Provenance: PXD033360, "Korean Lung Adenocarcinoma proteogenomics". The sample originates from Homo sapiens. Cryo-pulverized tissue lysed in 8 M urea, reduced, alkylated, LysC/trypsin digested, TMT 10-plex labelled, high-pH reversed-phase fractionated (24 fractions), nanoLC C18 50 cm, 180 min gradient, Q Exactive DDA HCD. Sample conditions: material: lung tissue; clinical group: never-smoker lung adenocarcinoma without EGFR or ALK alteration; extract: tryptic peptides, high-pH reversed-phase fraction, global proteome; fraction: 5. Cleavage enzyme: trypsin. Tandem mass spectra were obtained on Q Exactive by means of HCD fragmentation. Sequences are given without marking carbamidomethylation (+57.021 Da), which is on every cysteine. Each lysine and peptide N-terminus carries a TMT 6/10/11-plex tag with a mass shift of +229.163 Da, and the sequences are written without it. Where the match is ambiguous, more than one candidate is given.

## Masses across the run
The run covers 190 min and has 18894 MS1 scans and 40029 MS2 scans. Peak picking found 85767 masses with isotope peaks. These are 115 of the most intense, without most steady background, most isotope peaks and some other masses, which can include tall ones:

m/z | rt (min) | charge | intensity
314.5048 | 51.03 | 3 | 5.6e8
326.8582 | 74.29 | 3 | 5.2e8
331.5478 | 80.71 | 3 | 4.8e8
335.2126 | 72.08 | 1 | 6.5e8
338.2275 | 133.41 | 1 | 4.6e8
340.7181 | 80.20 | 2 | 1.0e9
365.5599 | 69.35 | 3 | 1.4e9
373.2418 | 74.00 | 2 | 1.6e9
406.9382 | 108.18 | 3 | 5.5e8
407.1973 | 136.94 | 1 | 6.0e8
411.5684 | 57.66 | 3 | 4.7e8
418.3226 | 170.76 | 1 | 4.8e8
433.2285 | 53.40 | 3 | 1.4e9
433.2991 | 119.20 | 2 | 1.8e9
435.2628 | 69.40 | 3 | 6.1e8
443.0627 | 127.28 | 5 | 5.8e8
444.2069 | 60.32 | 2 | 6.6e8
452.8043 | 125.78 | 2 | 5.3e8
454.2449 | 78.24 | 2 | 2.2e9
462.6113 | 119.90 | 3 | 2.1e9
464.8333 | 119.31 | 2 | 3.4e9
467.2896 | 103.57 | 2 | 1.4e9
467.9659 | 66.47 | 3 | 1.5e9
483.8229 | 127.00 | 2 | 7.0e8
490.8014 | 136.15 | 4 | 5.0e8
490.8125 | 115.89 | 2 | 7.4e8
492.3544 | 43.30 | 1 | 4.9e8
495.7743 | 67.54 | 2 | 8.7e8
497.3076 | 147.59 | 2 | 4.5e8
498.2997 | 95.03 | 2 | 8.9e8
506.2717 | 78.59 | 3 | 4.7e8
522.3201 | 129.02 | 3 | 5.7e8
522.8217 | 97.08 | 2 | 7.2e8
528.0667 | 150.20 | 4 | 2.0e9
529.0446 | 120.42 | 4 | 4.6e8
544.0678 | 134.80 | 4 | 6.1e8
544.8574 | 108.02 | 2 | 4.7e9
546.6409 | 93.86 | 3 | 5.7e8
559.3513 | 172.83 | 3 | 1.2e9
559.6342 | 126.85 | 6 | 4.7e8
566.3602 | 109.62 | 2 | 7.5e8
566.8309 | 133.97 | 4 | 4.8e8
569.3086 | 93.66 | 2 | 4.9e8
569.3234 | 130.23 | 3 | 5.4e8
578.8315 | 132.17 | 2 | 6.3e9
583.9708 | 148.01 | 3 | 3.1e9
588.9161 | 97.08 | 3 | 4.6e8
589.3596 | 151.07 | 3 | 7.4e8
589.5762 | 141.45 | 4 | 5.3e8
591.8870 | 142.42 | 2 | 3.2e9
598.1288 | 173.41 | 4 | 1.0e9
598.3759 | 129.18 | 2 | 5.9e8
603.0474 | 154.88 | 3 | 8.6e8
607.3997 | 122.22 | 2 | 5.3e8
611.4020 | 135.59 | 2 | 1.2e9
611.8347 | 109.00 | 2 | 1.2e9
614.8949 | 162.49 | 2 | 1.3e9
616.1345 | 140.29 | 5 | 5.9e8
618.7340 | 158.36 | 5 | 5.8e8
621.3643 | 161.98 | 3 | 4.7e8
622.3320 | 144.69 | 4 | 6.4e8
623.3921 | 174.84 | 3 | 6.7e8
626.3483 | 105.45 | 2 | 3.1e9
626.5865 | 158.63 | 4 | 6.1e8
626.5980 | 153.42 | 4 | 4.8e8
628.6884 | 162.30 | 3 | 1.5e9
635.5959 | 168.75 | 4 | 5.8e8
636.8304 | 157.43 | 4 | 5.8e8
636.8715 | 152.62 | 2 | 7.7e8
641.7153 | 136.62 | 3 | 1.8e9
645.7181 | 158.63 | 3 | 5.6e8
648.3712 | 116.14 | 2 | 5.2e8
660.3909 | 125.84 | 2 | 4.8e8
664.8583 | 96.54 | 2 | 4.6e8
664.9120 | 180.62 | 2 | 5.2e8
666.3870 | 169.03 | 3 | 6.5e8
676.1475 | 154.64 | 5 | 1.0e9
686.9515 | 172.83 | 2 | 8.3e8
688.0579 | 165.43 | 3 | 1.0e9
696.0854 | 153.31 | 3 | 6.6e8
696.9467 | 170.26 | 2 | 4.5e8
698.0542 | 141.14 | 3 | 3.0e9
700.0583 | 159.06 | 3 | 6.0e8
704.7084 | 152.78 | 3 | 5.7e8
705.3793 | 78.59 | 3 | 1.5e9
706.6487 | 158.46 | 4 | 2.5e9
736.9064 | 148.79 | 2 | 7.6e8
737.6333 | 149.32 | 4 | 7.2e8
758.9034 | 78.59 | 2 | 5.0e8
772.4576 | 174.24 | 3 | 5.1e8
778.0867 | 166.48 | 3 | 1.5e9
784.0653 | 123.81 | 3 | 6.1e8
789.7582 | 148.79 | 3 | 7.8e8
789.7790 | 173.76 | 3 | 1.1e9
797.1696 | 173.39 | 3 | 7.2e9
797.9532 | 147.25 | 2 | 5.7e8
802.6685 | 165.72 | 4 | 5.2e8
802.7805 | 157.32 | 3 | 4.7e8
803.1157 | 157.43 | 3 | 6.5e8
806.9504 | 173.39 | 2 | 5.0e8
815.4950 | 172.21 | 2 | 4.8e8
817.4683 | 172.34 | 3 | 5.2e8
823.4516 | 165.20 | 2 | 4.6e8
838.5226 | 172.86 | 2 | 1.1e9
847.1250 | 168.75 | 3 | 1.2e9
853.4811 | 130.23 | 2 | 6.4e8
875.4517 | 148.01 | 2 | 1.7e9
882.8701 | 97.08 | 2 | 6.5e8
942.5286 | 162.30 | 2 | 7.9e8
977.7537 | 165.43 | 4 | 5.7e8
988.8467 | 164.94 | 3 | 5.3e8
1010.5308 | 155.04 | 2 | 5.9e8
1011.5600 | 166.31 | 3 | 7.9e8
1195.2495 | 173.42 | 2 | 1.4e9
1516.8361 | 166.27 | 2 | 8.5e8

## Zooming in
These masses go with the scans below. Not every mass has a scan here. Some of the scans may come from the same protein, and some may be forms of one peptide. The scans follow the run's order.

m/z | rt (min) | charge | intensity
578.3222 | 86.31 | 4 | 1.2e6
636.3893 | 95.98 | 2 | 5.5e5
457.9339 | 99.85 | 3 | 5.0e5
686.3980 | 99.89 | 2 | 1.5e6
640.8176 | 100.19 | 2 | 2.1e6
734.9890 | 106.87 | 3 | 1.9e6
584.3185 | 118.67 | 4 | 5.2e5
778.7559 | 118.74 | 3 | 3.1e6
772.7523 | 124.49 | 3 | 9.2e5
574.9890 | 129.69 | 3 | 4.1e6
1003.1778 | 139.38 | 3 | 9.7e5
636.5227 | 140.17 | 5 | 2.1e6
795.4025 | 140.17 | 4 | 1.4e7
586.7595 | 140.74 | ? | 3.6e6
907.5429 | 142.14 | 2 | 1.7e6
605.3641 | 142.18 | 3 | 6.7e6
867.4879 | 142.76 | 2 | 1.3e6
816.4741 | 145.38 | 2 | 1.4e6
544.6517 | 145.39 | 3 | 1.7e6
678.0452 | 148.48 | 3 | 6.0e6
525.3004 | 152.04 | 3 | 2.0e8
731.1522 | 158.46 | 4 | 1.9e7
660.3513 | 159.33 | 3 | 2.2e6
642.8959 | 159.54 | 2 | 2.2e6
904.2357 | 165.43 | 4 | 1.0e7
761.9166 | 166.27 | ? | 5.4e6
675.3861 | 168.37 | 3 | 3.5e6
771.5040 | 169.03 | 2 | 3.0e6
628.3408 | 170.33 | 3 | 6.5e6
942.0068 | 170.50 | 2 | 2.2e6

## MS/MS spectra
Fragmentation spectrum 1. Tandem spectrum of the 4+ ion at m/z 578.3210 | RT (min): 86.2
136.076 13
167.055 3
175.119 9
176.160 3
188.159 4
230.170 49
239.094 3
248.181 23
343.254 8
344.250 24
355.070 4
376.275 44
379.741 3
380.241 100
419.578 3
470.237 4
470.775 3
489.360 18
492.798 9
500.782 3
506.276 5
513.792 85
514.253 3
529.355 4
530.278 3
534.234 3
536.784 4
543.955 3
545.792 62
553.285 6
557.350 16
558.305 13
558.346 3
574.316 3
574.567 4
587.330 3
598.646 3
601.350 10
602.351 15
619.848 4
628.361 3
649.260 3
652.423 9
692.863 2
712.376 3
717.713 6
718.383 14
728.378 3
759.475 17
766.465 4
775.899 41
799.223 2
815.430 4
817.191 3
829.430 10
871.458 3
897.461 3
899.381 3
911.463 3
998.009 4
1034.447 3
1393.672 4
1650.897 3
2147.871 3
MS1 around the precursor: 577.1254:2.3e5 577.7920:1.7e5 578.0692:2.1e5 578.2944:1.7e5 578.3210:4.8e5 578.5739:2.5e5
Leading candidate: GKDPQRDCQNYIK selected as M+1
Confidence in the match: almost certain
Not ruled out: none in contention
Peak annotations:
136.076  immonium Y
230.170  tag ion
376.275  y1
380.241  b3++
489.360  y2
492.798  b5++
553.285  b10+++
619.848  b7-NH3++
628.361  b7++
652.423  y3
759.475  b3
766.465  y4
775.899  y10++
829.430  b10++

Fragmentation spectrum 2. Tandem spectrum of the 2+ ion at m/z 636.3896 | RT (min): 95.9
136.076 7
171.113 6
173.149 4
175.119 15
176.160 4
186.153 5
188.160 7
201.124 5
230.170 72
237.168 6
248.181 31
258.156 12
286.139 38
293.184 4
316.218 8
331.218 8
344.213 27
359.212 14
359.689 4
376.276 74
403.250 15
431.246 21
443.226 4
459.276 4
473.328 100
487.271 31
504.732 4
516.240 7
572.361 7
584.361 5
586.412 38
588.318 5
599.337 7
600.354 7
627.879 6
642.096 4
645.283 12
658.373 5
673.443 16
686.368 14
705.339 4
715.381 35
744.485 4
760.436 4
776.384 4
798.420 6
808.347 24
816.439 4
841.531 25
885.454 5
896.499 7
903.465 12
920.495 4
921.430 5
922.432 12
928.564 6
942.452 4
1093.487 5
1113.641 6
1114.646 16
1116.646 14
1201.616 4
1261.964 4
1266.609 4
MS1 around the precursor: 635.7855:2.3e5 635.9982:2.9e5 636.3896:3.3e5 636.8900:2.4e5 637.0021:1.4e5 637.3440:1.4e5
Leading candidate: NSPASPLK
Confidence in the match: almost certain
Not ruled out: none in contention
Peak annotations:
230.170  tag ion
316.218  a1
344.213  b1
376.276  y1
403.250  a2
431.246  b2
586.412  y3
599.337  b4
627.879  precursor-NH3++
658.373  a5
673.443  y4
686.368  b5
744.485  y5
841.531  y6
896.499  b7
928.564  y7

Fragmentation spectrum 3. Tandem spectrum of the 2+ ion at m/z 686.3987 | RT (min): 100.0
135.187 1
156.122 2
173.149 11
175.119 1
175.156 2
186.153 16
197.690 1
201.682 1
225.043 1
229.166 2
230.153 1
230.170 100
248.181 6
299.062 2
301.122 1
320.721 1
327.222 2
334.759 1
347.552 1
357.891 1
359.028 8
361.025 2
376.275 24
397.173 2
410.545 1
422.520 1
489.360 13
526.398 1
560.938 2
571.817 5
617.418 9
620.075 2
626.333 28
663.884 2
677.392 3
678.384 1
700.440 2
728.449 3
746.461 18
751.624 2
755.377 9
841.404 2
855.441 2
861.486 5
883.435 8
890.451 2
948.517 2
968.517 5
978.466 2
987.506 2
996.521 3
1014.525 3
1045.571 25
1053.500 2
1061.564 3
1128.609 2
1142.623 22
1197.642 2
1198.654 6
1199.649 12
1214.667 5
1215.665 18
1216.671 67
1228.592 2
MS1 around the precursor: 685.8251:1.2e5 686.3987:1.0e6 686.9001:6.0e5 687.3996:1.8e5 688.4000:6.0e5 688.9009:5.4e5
Leading candidate: PPSDEQLK
Confidence in the match: almost certain
Not ruled out: none in contention
Peak annotations:
230.170  tag ion
327.222  b1
376.275  y1
489.360  y2
617.418  y3
626.333  b4
677.392  precursor-H2O++
728.449  y4-H2O
746.461  y4
755.377  b5
855.441  a6
861.486  y5
883.435  b6
948.517  y6
996.521  b7
1045.571  y7

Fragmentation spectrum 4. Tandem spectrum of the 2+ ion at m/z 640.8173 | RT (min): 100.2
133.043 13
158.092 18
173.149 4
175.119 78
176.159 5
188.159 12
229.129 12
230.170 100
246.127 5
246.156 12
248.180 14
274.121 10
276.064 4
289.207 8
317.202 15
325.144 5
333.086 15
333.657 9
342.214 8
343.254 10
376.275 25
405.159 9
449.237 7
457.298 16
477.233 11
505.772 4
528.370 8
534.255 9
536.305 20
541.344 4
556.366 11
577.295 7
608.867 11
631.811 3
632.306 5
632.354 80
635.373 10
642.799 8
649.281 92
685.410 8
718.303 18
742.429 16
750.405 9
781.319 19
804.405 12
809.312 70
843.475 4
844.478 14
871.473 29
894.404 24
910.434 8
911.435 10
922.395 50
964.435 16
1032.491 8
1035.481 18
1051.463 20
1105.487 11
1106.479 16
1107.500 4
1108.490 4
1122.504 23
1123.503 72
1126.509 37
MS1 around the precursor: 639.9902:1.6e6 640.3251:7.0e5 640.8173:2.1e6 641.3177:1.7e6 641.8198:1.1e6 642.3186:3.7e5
Leading candidate: SCGDCLLAR
Confidence in the match: almost certain
Not ruled out: none in contention
Peak annotations:
133.043  immonium C(cam)
158.092  y1-NH3
175.119  y1
229.129  y2-NH3
230.170  tag ion
246.127  CL-CO internal
246.156  y2
274.121  CL internal
276.064  DC internal
289.207  a1
317.202  b1
333.086  CGD internal
342.214  y3-NH3
449.237  a2
477.233  b2
534.255  b3
631.811  precursor-H2O++
632.306  precursor-NH3++
632.354  y5
649.281  b4
781.319  a5
804.405  y7
809.312  b5
894.404  a6
922.395  b6
964.435  y8
1035.481  b7
Likely also present: LNVEGEHCDVCK (3+, m/z 639.99): y1 376.275, b2 457.298, y2 536.305, b3 556.366, y3 635.373, b4 685.410, b5 742.429, y4 750.405, b6 871.473, y5 910.434

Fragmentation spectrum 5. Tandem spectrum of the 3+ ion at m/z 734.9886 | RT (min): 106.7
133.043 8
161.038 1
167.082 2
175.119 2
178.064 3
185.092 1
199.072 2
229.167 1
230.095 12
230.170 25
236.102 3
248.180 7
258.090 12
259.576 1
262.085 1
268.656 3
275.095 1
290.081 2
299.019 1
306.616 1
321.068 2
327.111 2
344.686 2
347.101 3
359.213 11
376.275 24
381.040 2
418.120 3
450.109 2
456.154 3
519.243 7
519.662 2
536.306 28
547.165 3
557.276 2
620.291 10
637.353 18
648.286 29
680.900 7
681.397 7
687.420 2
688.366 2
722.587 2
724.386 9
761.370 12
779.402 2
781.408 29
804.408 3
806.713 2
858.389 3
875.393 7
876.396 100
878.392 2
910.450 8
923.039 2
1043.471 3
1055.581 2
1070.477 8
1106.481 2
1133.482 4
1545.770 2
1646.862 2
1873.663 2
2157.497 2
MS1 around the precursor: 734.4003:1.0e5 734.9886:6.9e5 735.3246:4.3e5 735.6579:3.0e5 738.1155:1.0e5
Leading candidate: ECELDPCCEGSTCK
Confidence in the match: almost certain
Not ruled out: none in contention
Peak annotations:
133.043  immonium C(cam)
230.095  PC-CO internal
230.170  tag ion
258.090  PC internal
262.085  TC internal
268.656  y2++
290.081  CE internal
321.068  CC internal
347.101  CEG internal
359.213  b1
376.275  y1
418.120  PCC internal
450.109  CCE internal
519.243  b2
536.306  y2
547.165  PCCE internal
620.291  a3
637.353  y3
648.286  b3
724.386  y4
761.370  b4
781.408  y5
858.389  b5-H2O
876.396  b5
910.450  y6
1070.477  y7
1133.482  b7

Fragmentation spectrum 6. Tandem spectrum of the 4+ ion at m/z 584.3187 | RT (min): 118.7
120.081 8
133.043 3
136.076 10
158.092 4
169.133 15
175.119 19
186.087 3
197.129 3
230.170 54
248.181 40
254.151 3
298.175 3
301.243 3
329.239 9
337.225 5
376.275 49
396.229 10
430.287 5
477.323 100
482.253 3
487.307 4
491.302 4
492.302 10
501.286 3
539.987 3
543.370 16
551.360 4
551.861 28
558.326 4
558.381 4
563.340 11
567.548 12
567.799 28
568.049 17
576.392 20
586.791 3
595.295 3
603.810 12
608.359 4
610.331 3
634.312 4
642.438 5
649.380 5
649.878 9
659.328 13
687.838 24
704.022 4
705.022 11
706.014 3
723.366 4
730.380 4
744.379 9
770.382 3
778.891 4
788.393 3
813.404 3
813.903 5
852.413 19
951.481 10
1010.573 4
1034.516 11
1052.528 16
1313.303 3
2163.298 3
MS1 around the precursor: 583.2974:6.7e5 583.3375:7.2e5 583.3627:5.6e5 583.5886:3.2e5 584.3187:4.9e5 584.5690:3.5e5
Leading candidate: VYACEVTHQGLSSPVTK
Confidence in the match: almost certain
Not ruled out: none in contention
Peak annotations:
133.043  immonium C(cam)
136.076  immonium Y
158.092  QG-CO internal
169.133  PV-CO internal
186.087  QG internal
197.129  PV internal
230.170  tag ion
298.175  PVT internal
301.243  a1
329.239  b1
337.225  y4++
376.275  y1
477.323  y2
492.302  b2
558.381  y3-H2O
563.340  b3
576.392  y3
595.295  b8++
659.328  b9++
687.838  b10++
723.366  b4
744.379  b11++
778.891  b12-H2O++
852.413  b5
951.481  b6
1034.516  b7-H2O
1052.528  b7

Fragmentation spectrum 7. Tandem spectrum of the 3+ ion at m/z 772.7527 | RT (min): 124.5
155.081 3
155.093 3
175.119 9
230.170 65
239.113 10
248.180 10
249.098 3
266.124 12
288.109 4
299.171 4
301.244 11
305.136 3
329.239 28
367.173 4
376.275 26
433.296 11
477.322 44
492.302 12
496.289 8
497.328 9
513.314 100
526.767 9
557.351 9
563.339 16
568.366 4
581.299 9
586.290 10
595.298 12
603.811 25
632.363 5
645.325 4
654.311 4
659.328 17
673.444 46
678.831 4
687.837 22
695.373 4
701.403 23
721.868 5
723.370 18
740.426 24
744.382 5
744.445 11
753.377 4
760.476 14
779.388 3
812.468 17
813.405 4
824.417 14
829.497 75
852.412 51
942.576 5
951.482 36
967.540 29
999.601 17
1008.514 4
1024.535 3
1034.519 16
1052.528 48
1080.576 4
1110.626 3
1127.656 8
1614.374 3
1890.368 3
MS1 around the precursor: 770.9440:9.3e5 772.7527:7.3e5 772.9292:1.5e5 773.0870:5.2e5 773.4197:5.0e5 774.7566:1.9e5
Relative to scan 6, the neutral mass is about 18.01 Da lighter. Recurring here: scan 6's b6, b7, b8++, b9++, b10++, b11++, y1 and y2.
Leading candidate: VYACEVTHQGLS(-h2o)SPVTK
Confidence in the match: highly likely
Not ruled out: none in contention
Peak annotations:
230.170  tag ion
239.113  TH internal
266.124  HQ internal
299.171  QGL internal
301.244  a1
329.239  b1
367.173  THQ internal
376.275  y1
477.322  y2
492.302  b2
563.339  b3
586.290  b8-H2O++
595.298  b8++
659.328  b9++
673.444  y4
678.831  b10-H2O++
687.837  b10++
695.373  a4
723.370  b4
744.382  b11++
760.476  y5
812.468  y6-NH3
813.405  b13-H2O++
824.417  a5
829.497  y6
852.412  b5
942.576  y7
951.482  b6
999.601  y8
1024.535  a7
1034.519  b7-H2O
1052.528  b7
1110.626  y9-NH3
1127.656  y9

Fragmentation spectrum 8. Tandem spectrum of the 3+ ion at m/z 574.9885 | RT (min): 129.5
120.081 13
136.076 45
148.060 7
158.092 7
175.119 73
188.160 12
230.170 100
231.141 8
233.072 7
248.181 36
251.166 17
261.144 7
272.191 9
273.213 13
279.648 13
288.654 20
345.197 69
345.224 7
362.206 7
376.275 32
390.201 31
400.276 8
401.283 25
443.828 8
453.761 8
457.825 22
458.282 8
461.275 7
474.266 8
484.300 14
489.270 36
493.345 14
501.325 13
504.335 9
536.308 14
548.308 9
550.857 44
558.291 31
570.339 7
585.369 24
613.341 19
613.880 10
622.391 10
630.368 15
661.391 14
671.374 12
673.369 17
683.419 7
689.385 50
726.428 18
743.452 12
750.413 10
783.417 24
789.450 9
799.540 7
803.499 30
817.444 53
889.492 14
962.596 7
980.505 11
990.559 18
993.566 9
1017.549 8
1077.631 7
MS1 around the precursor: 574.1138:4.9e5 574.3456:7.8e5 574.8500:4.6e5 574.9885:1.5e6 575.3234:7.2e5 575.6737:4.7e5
Leading candidate: CVSIQYLEAVRR
Confidence in the match: almost certain
Not ruled out: none in contention
Peak annotations:
136.076  immonium Y
158.092  y1-NH3
175.119  y1
230.170  tag ion
251.166  y4++
362.206  a1
390.201  b1
453.761  y7++
461.275  a2
484.300  y4-NH3
489.270  b2
501.325  y4
548.308  a3
558.291  b3-H2O
613.341  y5-NH3
630.368  y5
661.391  a4
671.374  b4-H2O
689.385  b4
726.428  y6-NH3
743.452  y6
789.450  a5
817.444  b5
889.492  y7-NH3
980.505  b6
1017.549  y8-NH3

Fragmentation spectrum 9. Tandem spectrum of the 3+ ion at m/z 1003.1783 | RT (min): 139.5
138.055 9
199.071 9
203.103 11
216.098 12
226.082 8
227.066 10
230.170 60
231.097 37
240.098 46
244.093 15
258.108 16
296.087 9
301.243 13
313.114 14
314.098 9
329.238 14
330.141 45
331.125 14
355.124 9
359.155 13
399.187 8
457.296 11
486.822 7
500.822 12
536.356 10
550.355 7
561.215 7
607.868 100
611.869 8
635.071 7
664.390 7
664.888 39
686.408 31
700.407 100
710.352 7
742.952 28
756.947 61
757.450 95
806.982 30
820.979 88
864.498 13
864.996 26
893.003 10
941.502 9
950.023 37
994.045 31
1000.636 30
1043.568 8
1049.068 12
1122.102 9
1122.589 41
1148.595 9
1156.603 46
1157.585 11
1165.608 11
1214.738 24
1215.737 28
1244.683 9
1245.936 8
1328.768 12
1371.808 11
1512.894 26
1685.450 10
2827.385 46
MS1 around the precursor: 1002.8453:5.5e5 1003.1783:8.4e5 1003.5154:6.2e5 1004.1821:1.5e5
Leading candidate: VQWKVDNALQSGNSQESVTEQDS
Confidence in the match: highly likely
Not ruled out: none in contention
Peak annotations:
203.103  TE-CO internal
216.098  QS internal
230.170  tag ion
231.097  TE internal
240.098  QE-H2O internal
244.093  QD internal
258.108  QE internal
301.243  a1
329.238  b1
330.141  NSQ internal
331.125  y3-H2O
359.155  TEQ internal
457.296  b2
500.822  b4++
550.355  b5++
561.215  y5-H2O
607.868  b6++
664.888  b7++
700.407  b8++
756.947  b9++
757.450  b9++ M+1
820.979  b10++
864.498  b11++
864.996  b11++ M+1
893.003  b12++
941.502  b13-NH3++
950.023  b13++
1000.636  b4
1049.068  b15-NH3++
1122.102  b16++
1156.603  b17-H2O++
1165.608  b17++
1214.738  b6
1215.737  b6 M+1
1328.768  b7
1512.894  b9

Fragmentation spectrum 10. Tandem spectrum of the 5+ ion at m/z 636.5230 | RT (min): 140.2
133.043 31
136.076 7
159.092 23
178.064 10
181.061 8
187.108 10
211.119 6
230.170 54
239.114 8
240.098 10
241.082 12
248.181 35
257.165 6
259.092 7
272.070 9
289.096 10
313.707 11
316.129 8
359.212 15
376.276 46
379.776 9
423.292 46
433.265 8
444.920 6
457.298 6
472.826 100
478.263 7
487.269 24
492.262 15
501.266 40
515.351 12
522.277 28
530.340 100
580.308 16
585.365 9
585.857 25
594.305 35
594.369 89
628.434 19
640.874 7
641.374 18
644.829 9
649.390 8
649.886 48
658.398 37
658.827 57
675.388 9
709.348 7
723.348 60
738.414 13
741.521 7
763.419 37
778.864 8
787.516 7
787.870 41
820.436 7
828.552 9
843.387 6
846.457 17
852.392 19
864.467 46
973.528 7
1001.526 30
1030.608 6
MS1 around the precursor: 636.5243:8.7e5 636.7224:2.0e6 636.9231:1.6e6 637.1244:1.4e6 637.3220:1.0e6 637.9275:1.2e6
Leading candidate: EYLQTHWEEEECQQDVSLLRK
Confidence in the match: almost certain
Not ruled out: none in contention
Peak annotations:
133.043  immonium C(cam)
136.076  immonium Y
159.092  immonium W
187.108  VS internal
211.119  TH-CO internal
230.170  tag ion
239.114  TH internal
241.082  EE-H2O internal
259.092  EE internal
289.096  CQ internal
316.129  WE internal
359.212  b1
376.276  y1
379.776  y4++
423.292  y5++
472.826  y6++
492.262  b6-H2O++
501.266  b6++
515.351  y2-NH3
522.277  b2
530.340  y7++
585.365  y8-H2O++
585.857  y8-NH3++
594.305  b7++
594.369  y8++
628.434  y3-NH3
649.390  y9-H2O++
649.886  y9-NH3++
658.398  y9++
658.827  b8++
723.348  b9++
738.414  y10++
741.521  y4-NH3
763.419  b4
778.864  b10-H2O++
787.870  b10++
828.552  y5-NH3
843.387  b11-H2O++
846.457  b5-H2O
852.392  b11++
864.467  b5
973.528  a6
1001.526  b6

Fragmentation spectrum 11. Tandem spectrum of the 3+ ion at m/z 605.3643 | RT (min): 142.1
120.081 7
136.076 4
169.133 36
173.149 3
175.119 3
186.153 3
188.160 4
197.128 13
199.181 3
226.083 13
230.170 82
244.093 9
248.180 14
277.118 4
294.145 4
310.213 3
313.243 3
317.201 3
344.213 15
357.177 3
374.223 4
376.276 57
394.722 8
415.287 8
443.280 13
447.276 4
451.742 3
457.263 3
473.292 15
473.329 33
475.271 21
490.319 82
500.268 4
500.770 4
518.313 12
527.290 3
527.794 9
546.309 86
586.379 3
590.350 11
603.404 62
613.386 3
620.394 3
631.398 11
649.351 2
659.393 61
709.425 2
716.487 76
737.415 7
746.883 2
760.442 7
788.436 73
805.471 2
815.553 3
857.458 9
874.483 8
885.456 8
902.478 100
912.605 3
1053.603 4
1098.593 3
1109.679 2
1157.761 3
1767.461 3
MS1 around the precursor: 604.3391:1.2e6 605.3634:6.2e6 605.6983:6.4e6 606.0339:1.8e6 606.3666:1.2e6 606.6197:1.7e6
Leading candidate: SGTALENPVLLNK
Confidence in the match: almost certain
Not ruled out: none in contention
Peak annotations:
169.133  PV-CO internal
197.128  PV internal
226.083  EN-H2O internal
230.170  tag ion
244.093  EN internal
310.213  PVL internal
317.201  b1
357.177  LEN internal
374.223  b2
376.276  y1
447.276  a3
457.263  b3-H2O
473.292  y2-NH3
475.271  b3
490.319  y2
518.313  a4
546.309  b4
586.379  y3-NH3
603.404  y3
631.398  a5
659.393  b5
716.487  y4
760.442  a6
788.436  b6
815.553  y5
874.483  a7
885.456  b7-NH3
902.478  b7
912.605  y6
1098.593  b9

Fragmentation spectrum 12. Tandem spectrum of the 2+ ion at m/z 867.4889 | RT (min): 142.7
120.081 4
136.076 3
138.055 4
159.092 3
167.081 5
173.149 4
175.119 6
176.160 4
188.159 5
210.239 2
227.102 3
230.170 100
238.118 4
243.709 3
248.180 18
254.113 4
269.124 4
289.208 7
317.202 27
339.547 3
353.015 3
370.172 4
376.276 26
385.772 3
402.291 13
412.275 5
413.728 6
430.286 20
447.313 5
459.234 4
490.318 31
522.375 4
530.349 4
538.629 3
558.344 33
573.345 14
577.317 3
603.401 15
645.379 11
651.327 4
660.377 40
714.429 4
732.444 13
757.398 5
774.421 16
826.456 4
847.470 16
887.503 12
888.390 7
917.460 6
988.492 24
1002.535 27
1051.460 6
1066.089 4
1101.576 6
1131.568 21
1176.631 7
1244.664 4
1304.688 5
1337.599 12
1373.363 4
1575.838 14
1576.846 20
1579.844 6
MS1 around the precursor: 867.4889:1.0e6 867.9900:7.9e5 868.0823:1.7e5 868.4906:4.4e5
Leading candidate: SLQSELDEINK
Confidence in the match: almost certain
Not ruled out: none in contention
Peak annotations:
230.170  tag ion
289.208  a1
317.202  b1
376.276  y1
402.291  a2
412.275  b2-H2O
430.286  b2
490.318  y2
530.349  a3
558.344  b3
603.401  y3
645.379  b4
714.429  y4-H2O
732.444  y4
757.398  b5-NH3
774.421  b5
847.470  y5
887.503  b6
1002.535  b7
1131.568  b8
1176.631  y8
1244.664  b9
1304.688  y9

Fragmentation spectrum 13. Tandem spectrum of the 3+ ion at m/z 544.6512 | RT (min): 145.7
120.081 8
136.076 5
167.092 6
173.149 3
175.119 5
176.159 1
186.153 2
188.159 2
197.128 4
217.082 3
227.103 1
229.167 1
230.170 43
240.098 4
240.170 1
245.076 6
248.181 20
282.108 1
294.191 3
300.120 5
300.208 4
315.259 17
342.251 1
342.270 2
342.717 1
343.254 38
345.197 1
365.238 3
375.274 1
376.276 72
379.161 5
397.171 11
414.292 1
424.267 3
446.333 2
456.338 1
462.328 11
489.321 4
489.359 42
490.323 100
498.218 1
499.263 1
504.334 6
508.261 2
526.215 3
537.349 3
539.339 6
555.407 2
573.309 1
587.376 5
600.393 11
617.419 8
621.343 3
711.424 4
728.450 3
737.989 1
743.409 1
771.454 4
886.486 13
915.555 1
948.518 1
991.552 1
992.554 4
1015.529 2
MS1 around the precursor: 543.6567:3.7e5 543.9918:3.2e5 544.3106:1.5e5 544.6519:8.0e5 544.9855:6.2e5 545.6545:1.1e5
Relative to scan 3, the neutral mass is about 260.15 Da heavier. The peaks in common include scan 3's y1, y2, y3 and y6. Shifted by that mass: scan 3's b1 to 587.376 (b3 here), b4 to 886.486 (b6 here), b5 to 1015.529 (b7 here).
Leading candidate: IFPPSDEQLK
Confidence in the match: almost certain
Not ruled out: none in contention
Peak annotations:
120.081  immonium F
217.082  DE-CO internal
230.170  tag ion
245.076  DE internal
282.108  PSD-H2O internal
300.120  PSD internal
315.259  a1
343.254  b1
376.276  y1
397.171  PPSD internal
462.328  a2
489.359  y2
490.323  b2
526.215  PPSDE internal
587.376  b3
600.393  y3-NH3
617.419  y3
728.450  y4-H2O
771.454  b5
886.486  b6
948.518  y6
1015.529  b7

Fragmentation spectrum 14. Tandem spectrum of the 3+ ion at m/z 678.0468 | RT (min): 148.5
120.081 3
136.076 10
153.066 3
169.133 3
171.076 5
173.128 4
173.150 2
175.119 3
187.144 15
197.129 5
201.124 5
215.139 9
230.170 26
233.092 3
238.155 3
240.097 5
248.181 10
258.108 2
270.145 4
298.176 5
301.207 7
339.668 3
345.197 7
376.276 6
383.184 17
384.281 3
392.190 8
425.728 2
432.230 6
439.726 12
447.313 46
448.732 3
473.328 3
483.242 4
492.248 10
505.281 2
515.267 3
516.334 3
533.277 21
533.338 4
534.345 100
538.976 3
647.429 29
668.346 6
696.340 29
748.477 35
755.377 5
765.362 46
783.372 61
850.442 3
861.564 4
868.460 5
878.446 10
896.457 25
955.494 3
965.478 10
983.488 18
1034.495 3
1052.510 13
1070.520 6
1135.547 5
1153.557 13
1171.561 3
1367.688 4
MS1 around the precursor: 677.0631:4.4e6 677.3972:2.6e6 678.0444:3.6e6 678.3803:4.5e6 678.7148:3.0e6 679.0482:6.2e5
Leading candidate: DSTYSLSSTLTLSKA
Confidence in the match: almost certain
Not ruled out: none in contention
Peak annotations:
136.076  immonium Y
173.128  SL-CO internal
187.144  TL-CO internal
197.129  TL-H2O internal
201.124  SL internal
215.139  TL internal
230.170  tag ion
345.197  b1
432.230  b2
447.313  y2
505.281  a3
515.267  b3-H2O
516.334  y3-H2O
533.277  b3
534.345  y3
647.429  y4
668.346  a4
696.340  b4
748.477  y5
755.377  a5
765.362  b5-H2O
783.372  b5
861.564  y6
868.460  a6
878.446  b6-H2O
896.457  b6
955.494  a7
965.478  b7-H2O
983.488  b7
1052.510  b8-H2O
1070.520  b8
1153.557  b9-H2O
1171.561  b9
1367.688  b11-H2O

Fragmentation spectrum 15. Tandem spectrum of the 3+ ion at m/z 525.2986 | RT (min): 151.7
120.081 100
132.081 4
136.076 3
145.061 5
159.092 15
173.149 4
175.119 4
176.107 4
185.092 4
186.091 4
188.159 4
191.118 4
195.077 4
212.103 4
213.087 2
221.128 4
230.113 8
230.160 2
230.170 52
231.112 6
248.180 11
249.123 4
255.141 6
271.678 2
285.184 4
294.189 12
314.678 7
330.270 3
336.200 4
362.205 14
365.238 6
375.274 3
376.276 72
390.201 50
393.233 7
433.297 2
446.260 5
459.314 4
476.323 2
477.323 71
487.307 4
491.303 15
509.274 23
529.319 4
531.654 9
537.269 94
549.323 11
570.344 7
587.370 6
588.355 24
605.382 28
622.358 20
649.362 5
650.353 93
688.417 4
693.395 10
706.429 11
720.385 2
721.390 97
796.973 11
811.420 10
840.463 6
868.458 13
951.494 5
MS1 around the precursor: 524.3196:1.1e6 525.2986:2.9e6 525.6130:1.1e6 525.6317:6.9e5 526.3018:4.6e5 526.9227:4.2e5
Leading candidate: CFLAFTQTK
Confidence in the match: almost certain
Not ruled out: none in contention
Peak annotations:
120.081  immonium F
212.103  TQ-H2O internal
221.128  FT-CO internal
230.113  TQ internal
230.160  y2-H2O++
230.170  tag ion
231.112  FT-H2O internal
249.123  FT internal
294.189  y3-H2O++
362.205  a1
376.276  y1
390.201  b1
459.314  y2-H2O
477.323  y2
509.274  a2
537.269  b2
587.370  y3-H2O
588.355  y3-NH3
605.382  y3
622.358  a3
650.353  b3
688.417  y4-H2O
693.395  a4
706.429  y4
721.390  b4
840.463  a5
868.458  b5
951.494  b6-H2O

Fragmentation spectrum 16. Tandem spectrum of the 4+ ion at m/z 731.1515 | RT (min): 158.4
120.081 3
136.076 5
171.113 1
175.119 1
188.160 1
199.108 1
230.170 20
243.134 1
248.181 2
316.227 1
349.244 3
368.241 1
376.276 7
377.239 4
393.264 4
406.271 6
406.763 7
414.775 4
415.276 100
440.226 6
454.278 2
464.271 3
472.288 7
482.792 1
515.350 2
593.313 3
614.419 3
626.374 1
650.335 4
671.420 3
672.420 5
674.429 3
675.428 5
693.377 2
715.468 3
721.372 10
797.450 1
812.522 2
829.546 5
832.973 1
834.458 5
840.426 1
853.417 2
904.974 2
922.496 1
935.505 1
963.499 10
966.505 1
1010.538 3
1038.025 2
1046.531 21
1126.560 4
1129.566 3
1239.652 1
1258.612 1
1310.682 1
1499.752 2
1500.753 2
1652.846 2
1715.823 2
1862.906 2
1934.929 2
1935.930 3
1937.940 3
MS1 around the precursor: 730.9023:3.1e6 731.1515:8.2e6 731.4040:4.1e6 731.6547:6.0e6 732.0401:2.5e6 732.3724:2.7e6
Leading candidate: FSEGALEYLANLDRAPDPTVRK selected as M+1
Confidence in the match: almost certain
Not ruled out: none in contention
Peak annotations:
120.081  immonium F
136.076  immonium Y
171.113  PT-CO internal
199.108  PT internal
230.170  tag ion
243.134  LE internal
316.227  y3++
349.244  a1
376.276  y1
377.239  b1
406.271  y5-H2O++
406.763  y5-NH3++
415.276  y5++
440.226  DRAP internal
454.278  PTVR internal
464.271  b2
515.350  y2-NH3
593.313  b3
614.419  y3-NH3
626.374  y9-NH3++
650.335  b4
693.377  a5
715.468  y4-NH3
721.372  b5
797.450  y12-NH3++
812.522  y5-NH3
829.546  y5
832.973  y13-NH3++
834.458  b6
904.974  b14++
935.505  a7
963.499  b7
1038.025  b17-NH3++
1046.531  b17++
1126.560  b8
1239.652  b9
1310.682  b10
1652.846  b13

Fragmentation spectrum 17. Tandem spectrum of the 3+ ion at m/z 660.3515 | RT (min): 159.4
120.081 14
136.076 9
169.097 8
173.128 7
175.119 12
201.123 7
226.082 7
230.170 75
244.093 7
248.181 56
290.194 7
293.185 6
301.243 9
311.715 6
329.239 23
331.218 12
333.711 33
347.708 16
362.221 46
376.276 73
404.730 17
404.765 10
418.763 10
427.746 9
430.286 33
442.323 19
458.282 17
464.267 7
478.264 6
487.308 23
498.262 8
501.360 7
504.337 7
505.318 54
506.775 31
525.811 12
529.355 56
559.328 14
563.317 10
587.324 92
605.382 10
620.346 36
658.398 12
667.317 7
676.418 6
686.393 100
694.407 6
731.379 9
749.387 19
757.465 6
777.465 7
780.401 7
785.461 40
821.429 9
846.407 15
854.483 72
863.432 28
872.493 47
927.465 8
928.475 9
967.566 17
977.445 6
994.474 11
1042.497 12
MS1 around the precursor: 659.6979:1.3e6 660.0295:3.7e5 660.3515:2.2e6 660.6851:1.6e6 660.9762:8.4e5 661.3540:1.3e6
Leading candidate: VEEVVSLMNEDEK
Confidence in the match: almost certain
Not ruled out: none in contention
Peak annotations:
173.128  SL-CO internal
201.123  SL internal
226.082  NE-H2O internal
230.170  tag ion
244.093  NE internal
301.243  a1
329.239  b1
376.276  y1
430.286  a2
458.282  b2
487.308  y2-H2O
505.318  y2
559.328  a3
587.324  b3
620.346  y3
658.398  a4
686.393  b4
731.379  y4-H2O
749.387  y4
757.465  a5
785.461  b5
846.407  y5-NH3
854.483  b6-H2O
863.432  y5
872.493  b6
967.566  b7-H2O
977.445  y6-NH3
994.474  y6

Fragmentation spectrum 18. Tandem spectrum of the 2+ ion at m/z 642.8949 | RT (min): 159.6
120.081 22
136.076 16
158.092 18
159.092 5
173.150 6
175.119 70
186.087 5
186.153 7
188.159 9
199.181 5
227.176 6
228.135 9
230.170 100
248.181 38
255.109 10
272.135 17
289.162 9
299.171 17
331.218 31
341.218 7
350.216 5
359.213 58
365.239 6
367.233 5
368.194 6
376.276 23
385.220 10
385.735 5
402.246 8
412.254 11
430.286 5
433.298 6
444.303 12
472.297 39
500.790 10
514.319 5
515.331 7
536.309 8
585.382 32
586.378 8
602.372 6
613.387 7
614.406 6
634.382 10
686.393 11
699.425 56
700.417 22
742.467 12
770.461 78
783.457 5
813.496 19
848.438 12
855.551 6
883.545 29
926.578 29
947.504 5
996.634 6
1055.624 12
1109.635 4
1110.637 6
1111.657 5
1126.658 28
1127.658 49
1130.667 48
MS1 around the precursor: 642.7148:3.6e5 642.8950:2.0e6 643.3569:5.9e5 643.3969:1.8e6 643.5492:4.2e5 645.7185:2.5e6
Leading candidate: EILNAILNR
Confidence in the match: almost certain
Not ruled out: none in contention
Peak annotations:
158.092  y1-NH3
175.119  y1
186.087  NA internal
199.181  IL-CO internal
227.176  IL internal
228.135  LN internal
230.170  tag ion
272.135  y2-NH3
289.162  y2
299.171  LNA internal
331.218  a1
341.218  ILN internal
359.213  b1
385.220  y3-NH3
402.246  y3
412.254  ILNA internal
444.303  a2
472.297  b2
515.331  y4
585.382  b3
634.382  precursor-NH3++
699.425  b4
700.417  y6
742.467  a5
770.461  b5
813.496  y7
855.551  a6
883.545  b6
926.578  y8
996.634  b7

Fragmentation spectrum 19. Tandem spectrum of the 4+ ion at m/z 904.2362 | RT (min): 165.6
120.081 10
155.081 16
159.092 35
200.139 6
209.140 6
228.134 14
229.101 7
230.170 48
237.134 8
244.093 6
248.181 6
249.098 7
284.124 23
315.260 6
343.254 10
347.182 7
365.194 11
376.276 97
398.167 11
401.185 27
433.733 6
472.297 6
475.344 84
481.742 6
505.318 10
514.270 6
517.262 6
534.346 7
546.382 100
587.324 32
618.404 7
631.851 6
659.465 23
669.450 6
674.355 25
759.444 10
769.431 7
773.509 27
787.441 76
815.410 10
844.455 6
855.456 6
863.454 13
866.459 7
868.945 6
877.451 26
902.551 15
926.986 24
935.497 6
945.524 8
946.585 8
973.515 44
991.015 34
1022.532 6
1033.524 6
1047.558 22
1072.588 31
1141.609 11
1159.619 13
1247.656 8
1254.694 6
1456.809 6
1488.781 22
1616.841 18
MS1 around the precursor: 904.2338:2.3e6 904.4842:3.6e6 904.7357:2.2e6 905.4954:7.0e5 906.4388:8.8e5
Leading candidate: LEDSLWVSLTDQHVQLPMAM(ox)TAENLAVK
Confidence in the match: about even
Not ruled out: LEDSLWVSLTDQHVQLPM(ox)AMTAENLAVK (less likely)
Too few site-determining ions to place the modification firmly.
Peak annotations (best match):
159.092  immonium W
200.139  VQ-CO internal
209.140  HV-CO internal
228.134  VQ internal
229.101  PM internal
230.170  tag ion
237.134  HV internal
244.093  DQ internal
315.260  a1
343.254  b1
365.194  QHV internal
376.276  y1
472.297  b2
475.344  y2
546.382  y3
587.324  b3
659.465  y4
674.355  b4
759.444  a5
769.431  b5-H2O
773.509  y5
787.441  b5
868.945  b13-NH3++
877.451  b13++
902.551  y6
926.986  b14++
945.524  a6
973.515  b6
991.015  b15++
1047.558  b16++
1072.588  b7
1141.609  b8-H2O
1159.619  b8
1254.694  b9-H2O
1456.809  y12-CH4SO
1488.781  b11
1616.841  b12

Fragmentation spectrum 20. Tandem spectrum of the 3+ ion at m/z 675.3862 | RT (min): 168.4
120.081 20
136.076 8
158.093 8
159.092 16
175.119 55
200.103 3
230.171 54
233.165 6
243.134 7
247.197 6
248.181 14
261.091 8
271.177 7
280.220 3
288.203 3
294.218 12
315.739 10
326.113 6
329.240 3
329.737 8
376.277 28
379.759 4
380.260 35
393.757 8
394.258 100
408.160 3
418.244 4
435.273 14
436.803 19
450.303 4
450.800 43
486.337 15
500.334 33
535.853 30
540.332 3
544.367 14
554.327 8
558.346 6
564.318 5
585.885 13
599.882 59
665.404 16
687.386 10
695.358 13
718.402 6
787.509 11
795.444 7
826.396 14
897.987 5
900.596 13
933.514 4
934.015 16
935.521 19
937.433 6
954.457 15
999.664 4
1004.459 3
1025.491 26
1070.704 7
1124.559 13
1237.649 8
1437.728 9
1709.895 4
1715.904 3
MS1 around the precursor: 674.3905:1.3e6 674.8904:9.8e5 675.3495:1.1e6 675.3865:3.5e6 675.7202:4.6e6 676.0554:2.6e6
Leading candidate: KAELVAQMMEFIR
Confidence in the match: almost certain
Not ruled out: none in contention
Peak annotations:
120.081  immonium F
158.093  y1-NH3
175.119  y1
200.103  AQ internal
230.171  tag ion
243.134  EL internal
261.091  ME internal
271.177  y2-NH3
288.203  y2
294.218  b1++
329.737  b2++
394.258  b3++
408.160  MEF internal
418.244  y3-NH3
435.273  y3
450.800  b4++
500.334  b5++
535.853  b6++
564.318  y4
599.882  b7++
665.404  b8++
695.358  y5
787.509  b3
795.444  b10++
826.396  y6
900.596  b4
937.433  y7-NH3
954.457  y7
999.664  b5
1025.491  y8
1070.704  b6
1124.559  y9
1237.649  y10
1437.728  y12

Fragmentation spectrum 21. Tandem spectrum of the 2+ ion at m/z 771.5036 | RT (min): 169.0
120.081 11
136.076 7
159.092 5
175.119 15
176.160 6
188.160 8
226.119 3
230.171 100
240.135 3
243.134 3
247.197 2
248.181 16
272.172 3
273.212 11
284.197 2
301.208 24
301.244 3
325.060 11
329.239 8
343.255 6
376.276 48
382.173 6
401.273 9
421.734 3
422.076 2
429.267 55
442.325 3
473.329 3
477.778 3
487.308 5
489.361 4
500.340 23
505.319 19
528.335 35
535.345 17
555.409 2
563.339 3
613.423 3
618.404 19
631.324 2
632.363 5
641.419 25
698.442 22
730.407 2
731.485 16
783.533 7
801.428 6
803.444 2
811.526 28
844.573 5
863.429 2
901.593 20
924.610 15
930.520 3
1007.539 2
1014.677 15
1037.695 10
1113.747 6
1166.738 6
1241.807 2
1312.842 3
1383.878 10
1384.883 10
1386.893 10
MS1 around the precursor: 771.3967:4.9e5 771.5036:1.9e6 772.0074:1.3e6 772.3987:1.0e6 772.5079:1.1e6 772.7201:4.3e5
Leading candidate: AQVLGLLLEK
Confidence in the match: almost certain
Not ruled out: none in contention
Peak annotations:
230.171  tag ion
243.134  LE internal
273.212  a1
284.197  LGL internal
301.208  b1
376.276  y1
401.273  a2
429.267  b2
487.308  y2-H2O
500.340  a3
505.319  y2
528.335  b3
613.423  a4
618.404  y3
641.419  b4
698.442  b5
731.485  y4
783.533  a6
811.526  b6
844.573  y5
901.593  y6
924.610  b7
1014.677  y7
1037.695  b8
1113.747  y8
1166.738  b9
1241.807  y9

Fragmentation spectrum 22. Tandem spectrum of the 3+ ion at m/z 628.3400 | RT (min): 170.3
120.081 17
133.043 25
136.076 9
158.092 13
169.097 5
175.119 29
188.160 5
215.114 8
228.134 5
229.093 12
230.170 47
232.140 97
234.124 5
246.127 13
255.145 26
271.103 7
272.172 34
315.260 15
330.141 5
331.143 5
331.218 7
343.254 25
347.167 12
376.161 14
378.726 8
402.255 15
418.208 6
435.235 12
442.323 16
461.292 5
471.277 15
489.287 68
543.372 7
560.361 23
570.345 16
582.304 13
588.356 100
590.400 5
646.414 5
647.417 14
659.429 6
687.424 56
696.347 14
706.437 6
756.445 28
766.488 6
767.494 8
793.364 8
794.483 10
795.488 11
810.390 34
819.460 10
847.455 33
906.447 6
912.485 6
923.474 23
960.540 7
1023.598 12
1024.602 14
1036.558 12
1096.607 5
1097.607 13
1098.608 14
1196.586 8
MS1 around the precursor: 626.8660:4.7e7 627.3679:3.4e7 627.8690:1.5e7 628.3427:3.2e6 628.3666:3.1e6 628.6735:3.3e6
Leading candidate: TASVVCLLNNFYPR
Confidence in the match: almost certain
Not ruled out: none in contention
Peak annotations:
120.081  immonium F
133.043  immonium C(cam)
136.076  immonium Y
158.092  y1-NH3
175.119  y1
228.134  LN internal
229.093  NN internal
230.170  tag ion
255.145  y2-NH3
272.172  y2
331.218  b1
376.161  NNF internal
402.255  b2
418.208  y3-NH3
435.235  y3
461.292  a3
471.277  b3-H2O
489.287  b3
560.361  a4
570.345  b4-H2O
582.304  y4
588.356  b4
659.429  a5
687.424  b5
696.347  y5
793.364  y6-NH3
810.390  y6
819.460  a6
847.455  b6
906.447  y7-NH3
923.474  y7
960.540  b7
1036.558  y8
1196.586  y9

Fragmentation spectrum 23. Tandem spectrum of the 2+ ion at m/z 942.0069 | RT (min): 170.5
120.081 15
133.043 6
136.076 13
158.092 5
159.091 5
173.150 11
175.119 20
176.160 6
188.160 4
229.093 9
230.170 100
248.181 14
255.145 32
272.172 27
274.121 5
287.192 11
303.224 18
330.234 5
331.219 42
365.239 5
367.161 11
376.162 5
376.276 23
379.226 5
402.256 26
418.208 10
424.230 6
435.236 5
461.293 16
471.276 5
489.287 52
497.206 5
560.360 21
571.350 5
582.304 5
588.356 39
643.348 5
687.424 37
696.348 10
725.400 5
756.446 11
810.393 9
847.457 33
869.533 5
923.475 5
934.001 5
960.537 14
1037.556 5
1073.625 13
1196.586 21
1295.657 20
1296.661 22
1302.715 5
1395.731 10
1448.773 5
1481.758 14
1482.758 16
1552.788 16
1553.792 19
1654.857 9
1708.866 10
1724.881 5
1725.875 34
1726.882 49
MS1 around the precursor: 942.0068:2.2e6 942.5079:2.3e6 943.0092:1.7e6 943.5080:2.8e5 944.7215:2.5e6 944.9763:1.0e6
The same neutral mass as scan 22, in a different charge state and at about the same time. The peaks in common include that scan's y1, y2, y3, y4, y5, y6, y7 and y9.
Leading candidate: TASVVCLLNNFYPR
Confidence in the match: almost certain
Not ruled out: none in contention
Peak annotations:
120.081  immonium F
133.043  immonium C(cam)
136.076  immonium Y
158.092  y1-NH3
175.119  y1
229.093  NN internal
230.170  tag ion
255.145  y2-NH3
272.172  y2
274.121  CL internal
303.224  a1
331.219  b1
376.162  NNF internal
402.256  b2
418.208  y3-NH3
435.236  y3
461.293  a3
471.276  b3-H2O
489.287  b3
560.360  a4
582.304  y4
588.356  b4
687.424  b5
696.348  y5
810.393  y6
847.457  b6
923.475  y7
960.537  b7
1073.625  b8
1196.586  y9
1295.657  y10
1296.661  y10 M+1
1448.773  b11
1481.758  y12
1482.758  y12 M+1
1552.788  y13
1553.792  y13 M+1

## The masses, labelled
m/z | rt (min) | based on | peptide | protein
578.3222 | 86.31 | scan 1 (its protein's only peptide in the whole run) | GKDPQRDCQNYIK selected as M+1 | SEMA4B (rests on one peptide)
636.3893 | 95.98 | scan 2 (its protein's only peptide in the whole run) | NSPASPLK | AKAP10 (rests on one peptide)
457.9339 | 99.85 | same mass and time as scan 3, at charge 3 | PPSDEQLK | Immunoglobulin kappa light chain (P0DOX7) (or a close relative)
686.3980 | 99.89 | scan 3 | PPSDEQLK | Immunoglobulin kappa light chain (P0DOX7) (or a close relative)
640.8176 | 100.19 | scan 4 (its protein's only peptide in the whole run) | SCGDCLLAR | SEMA4B (rests on one peptide)
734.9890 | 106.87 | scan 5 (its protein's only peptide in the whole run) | ECELDPCCEGSTCK | ADAM9 (rests on one peptide)
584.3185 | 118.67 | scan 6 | VYACEVTHQGLSSPVTK | Immunoglobulin kappa light chain (P0DOX7) (or a close relative)
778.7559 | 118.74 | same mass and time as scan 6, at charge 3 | VYACEVTHQGLSSPVTK | Immunoglobulin kappa light chain (P0DOX7) (or a close relative)
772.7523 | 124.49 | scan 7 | VYACEVTHQGLS(-h2o)SPVTK | Immunoglobulin kappa light chain (P0DOX7) (or a close relative)
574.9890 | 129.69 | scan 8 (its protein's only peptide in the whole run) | CVSIQYLEAVRR | ACY1 (rests on one peptide)
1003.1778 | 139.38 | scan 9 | VQWKVDNALQSGNSQESVTEQDS | Immunoglobulin kappa light chain (P0DOX7) (or a close relative)
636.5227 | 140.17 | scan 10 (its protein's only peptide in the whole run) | EYLQTHWEEEECQQDVSLLRK | ENOPH1 (rests on one peptide)
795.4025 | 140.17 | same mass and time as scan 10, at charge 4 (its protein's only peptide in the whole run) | EYLQTHWEEEECQQDVSLLRK | ENOPH1 (rests on one peptide)
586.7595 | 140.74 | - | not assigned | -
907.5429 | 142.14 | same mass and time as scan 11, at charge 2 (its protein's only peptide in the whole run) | SGTALENPVLLNK | ATG7 (rests on one peptide)
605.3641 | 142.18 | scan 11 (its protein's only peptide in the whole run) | SGTALENPVLLNK | ATG7 (rests on one peptide)
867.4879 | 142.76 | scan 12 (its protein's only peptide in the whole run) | SLQSELDEINK | OCLN (rests on one peptide)
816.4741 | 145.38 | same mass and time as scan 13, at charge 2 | IFPPSDEQLK | Immunoglobulin kappa light chain (P0DOX7) (or a close relative)
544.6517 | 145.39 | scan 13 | IFPPSDEQLK | Immunoglobulin kappa light chain (P0DOX7) (or a close relative)
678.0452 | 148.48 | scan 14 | DSTYSLSSTLTLSKA | Immunoglobulin kappa light chain (P0DOX7) (or a close relative)
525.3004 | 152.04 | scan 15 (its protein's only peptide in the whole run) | CFLAFTQTK | CLEC3B (rests on one peptide)
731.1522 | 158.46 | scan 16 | FSEGALEYLANLDRAPDPTVRK selected as M+1 | MROH1
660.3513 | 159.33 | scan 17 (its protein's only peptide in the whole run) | VEEVVSLMNEDEK | IKBKB (rests on one peptide)
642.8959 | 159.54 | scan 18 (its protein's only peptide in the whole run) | EILNAILNR | PMS1 (rests on one peptide)
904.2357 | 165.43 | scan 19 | LEDSLWVSLTDQHVQLPMAM(ox)TAENLAVK (site uncertain) | ACAA2
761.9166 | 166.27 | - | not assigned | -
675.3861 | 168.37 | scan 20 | KAELVAQMMEFIR | MROH1
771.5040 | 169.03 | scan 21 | AQVLGLLLEK | MROH1
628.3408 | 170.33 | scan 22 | TASVVCLLNNFYPR | Immunoglobulin kappa light chain (P0DOX7) (or a close relative)
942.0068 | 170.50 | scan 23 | TASVVCLLNNFYPR | Immunoglobulin kappa light chain (P0DOX7) (or a close relative)

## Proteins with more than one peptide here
- Scans 1 and 4: 2 peptides of Semaphorin-4B (SEMA4B, Q9NPR2). These scans cover residues 124-136 and 531-539 of its 837 residues.
- Scans 3, 6, 7, 9, 13, 14, 22 and 23: 6 peptides of Immunoglobulin kappa light chain (P0DOX7). These scans cover residues 117-126, 129-142, 146-168, 170-184 and 191-207 of its 214 residues. Each could also come from a close relative.
- Scans 16, 20 and 21: 3 peptides of Maestro heat-like repeat-containing protein family member 1 (MROH1, Q8NDA8). These scans cover residues 192-213, 817-829 and 1160-1169 of its 1641 residues.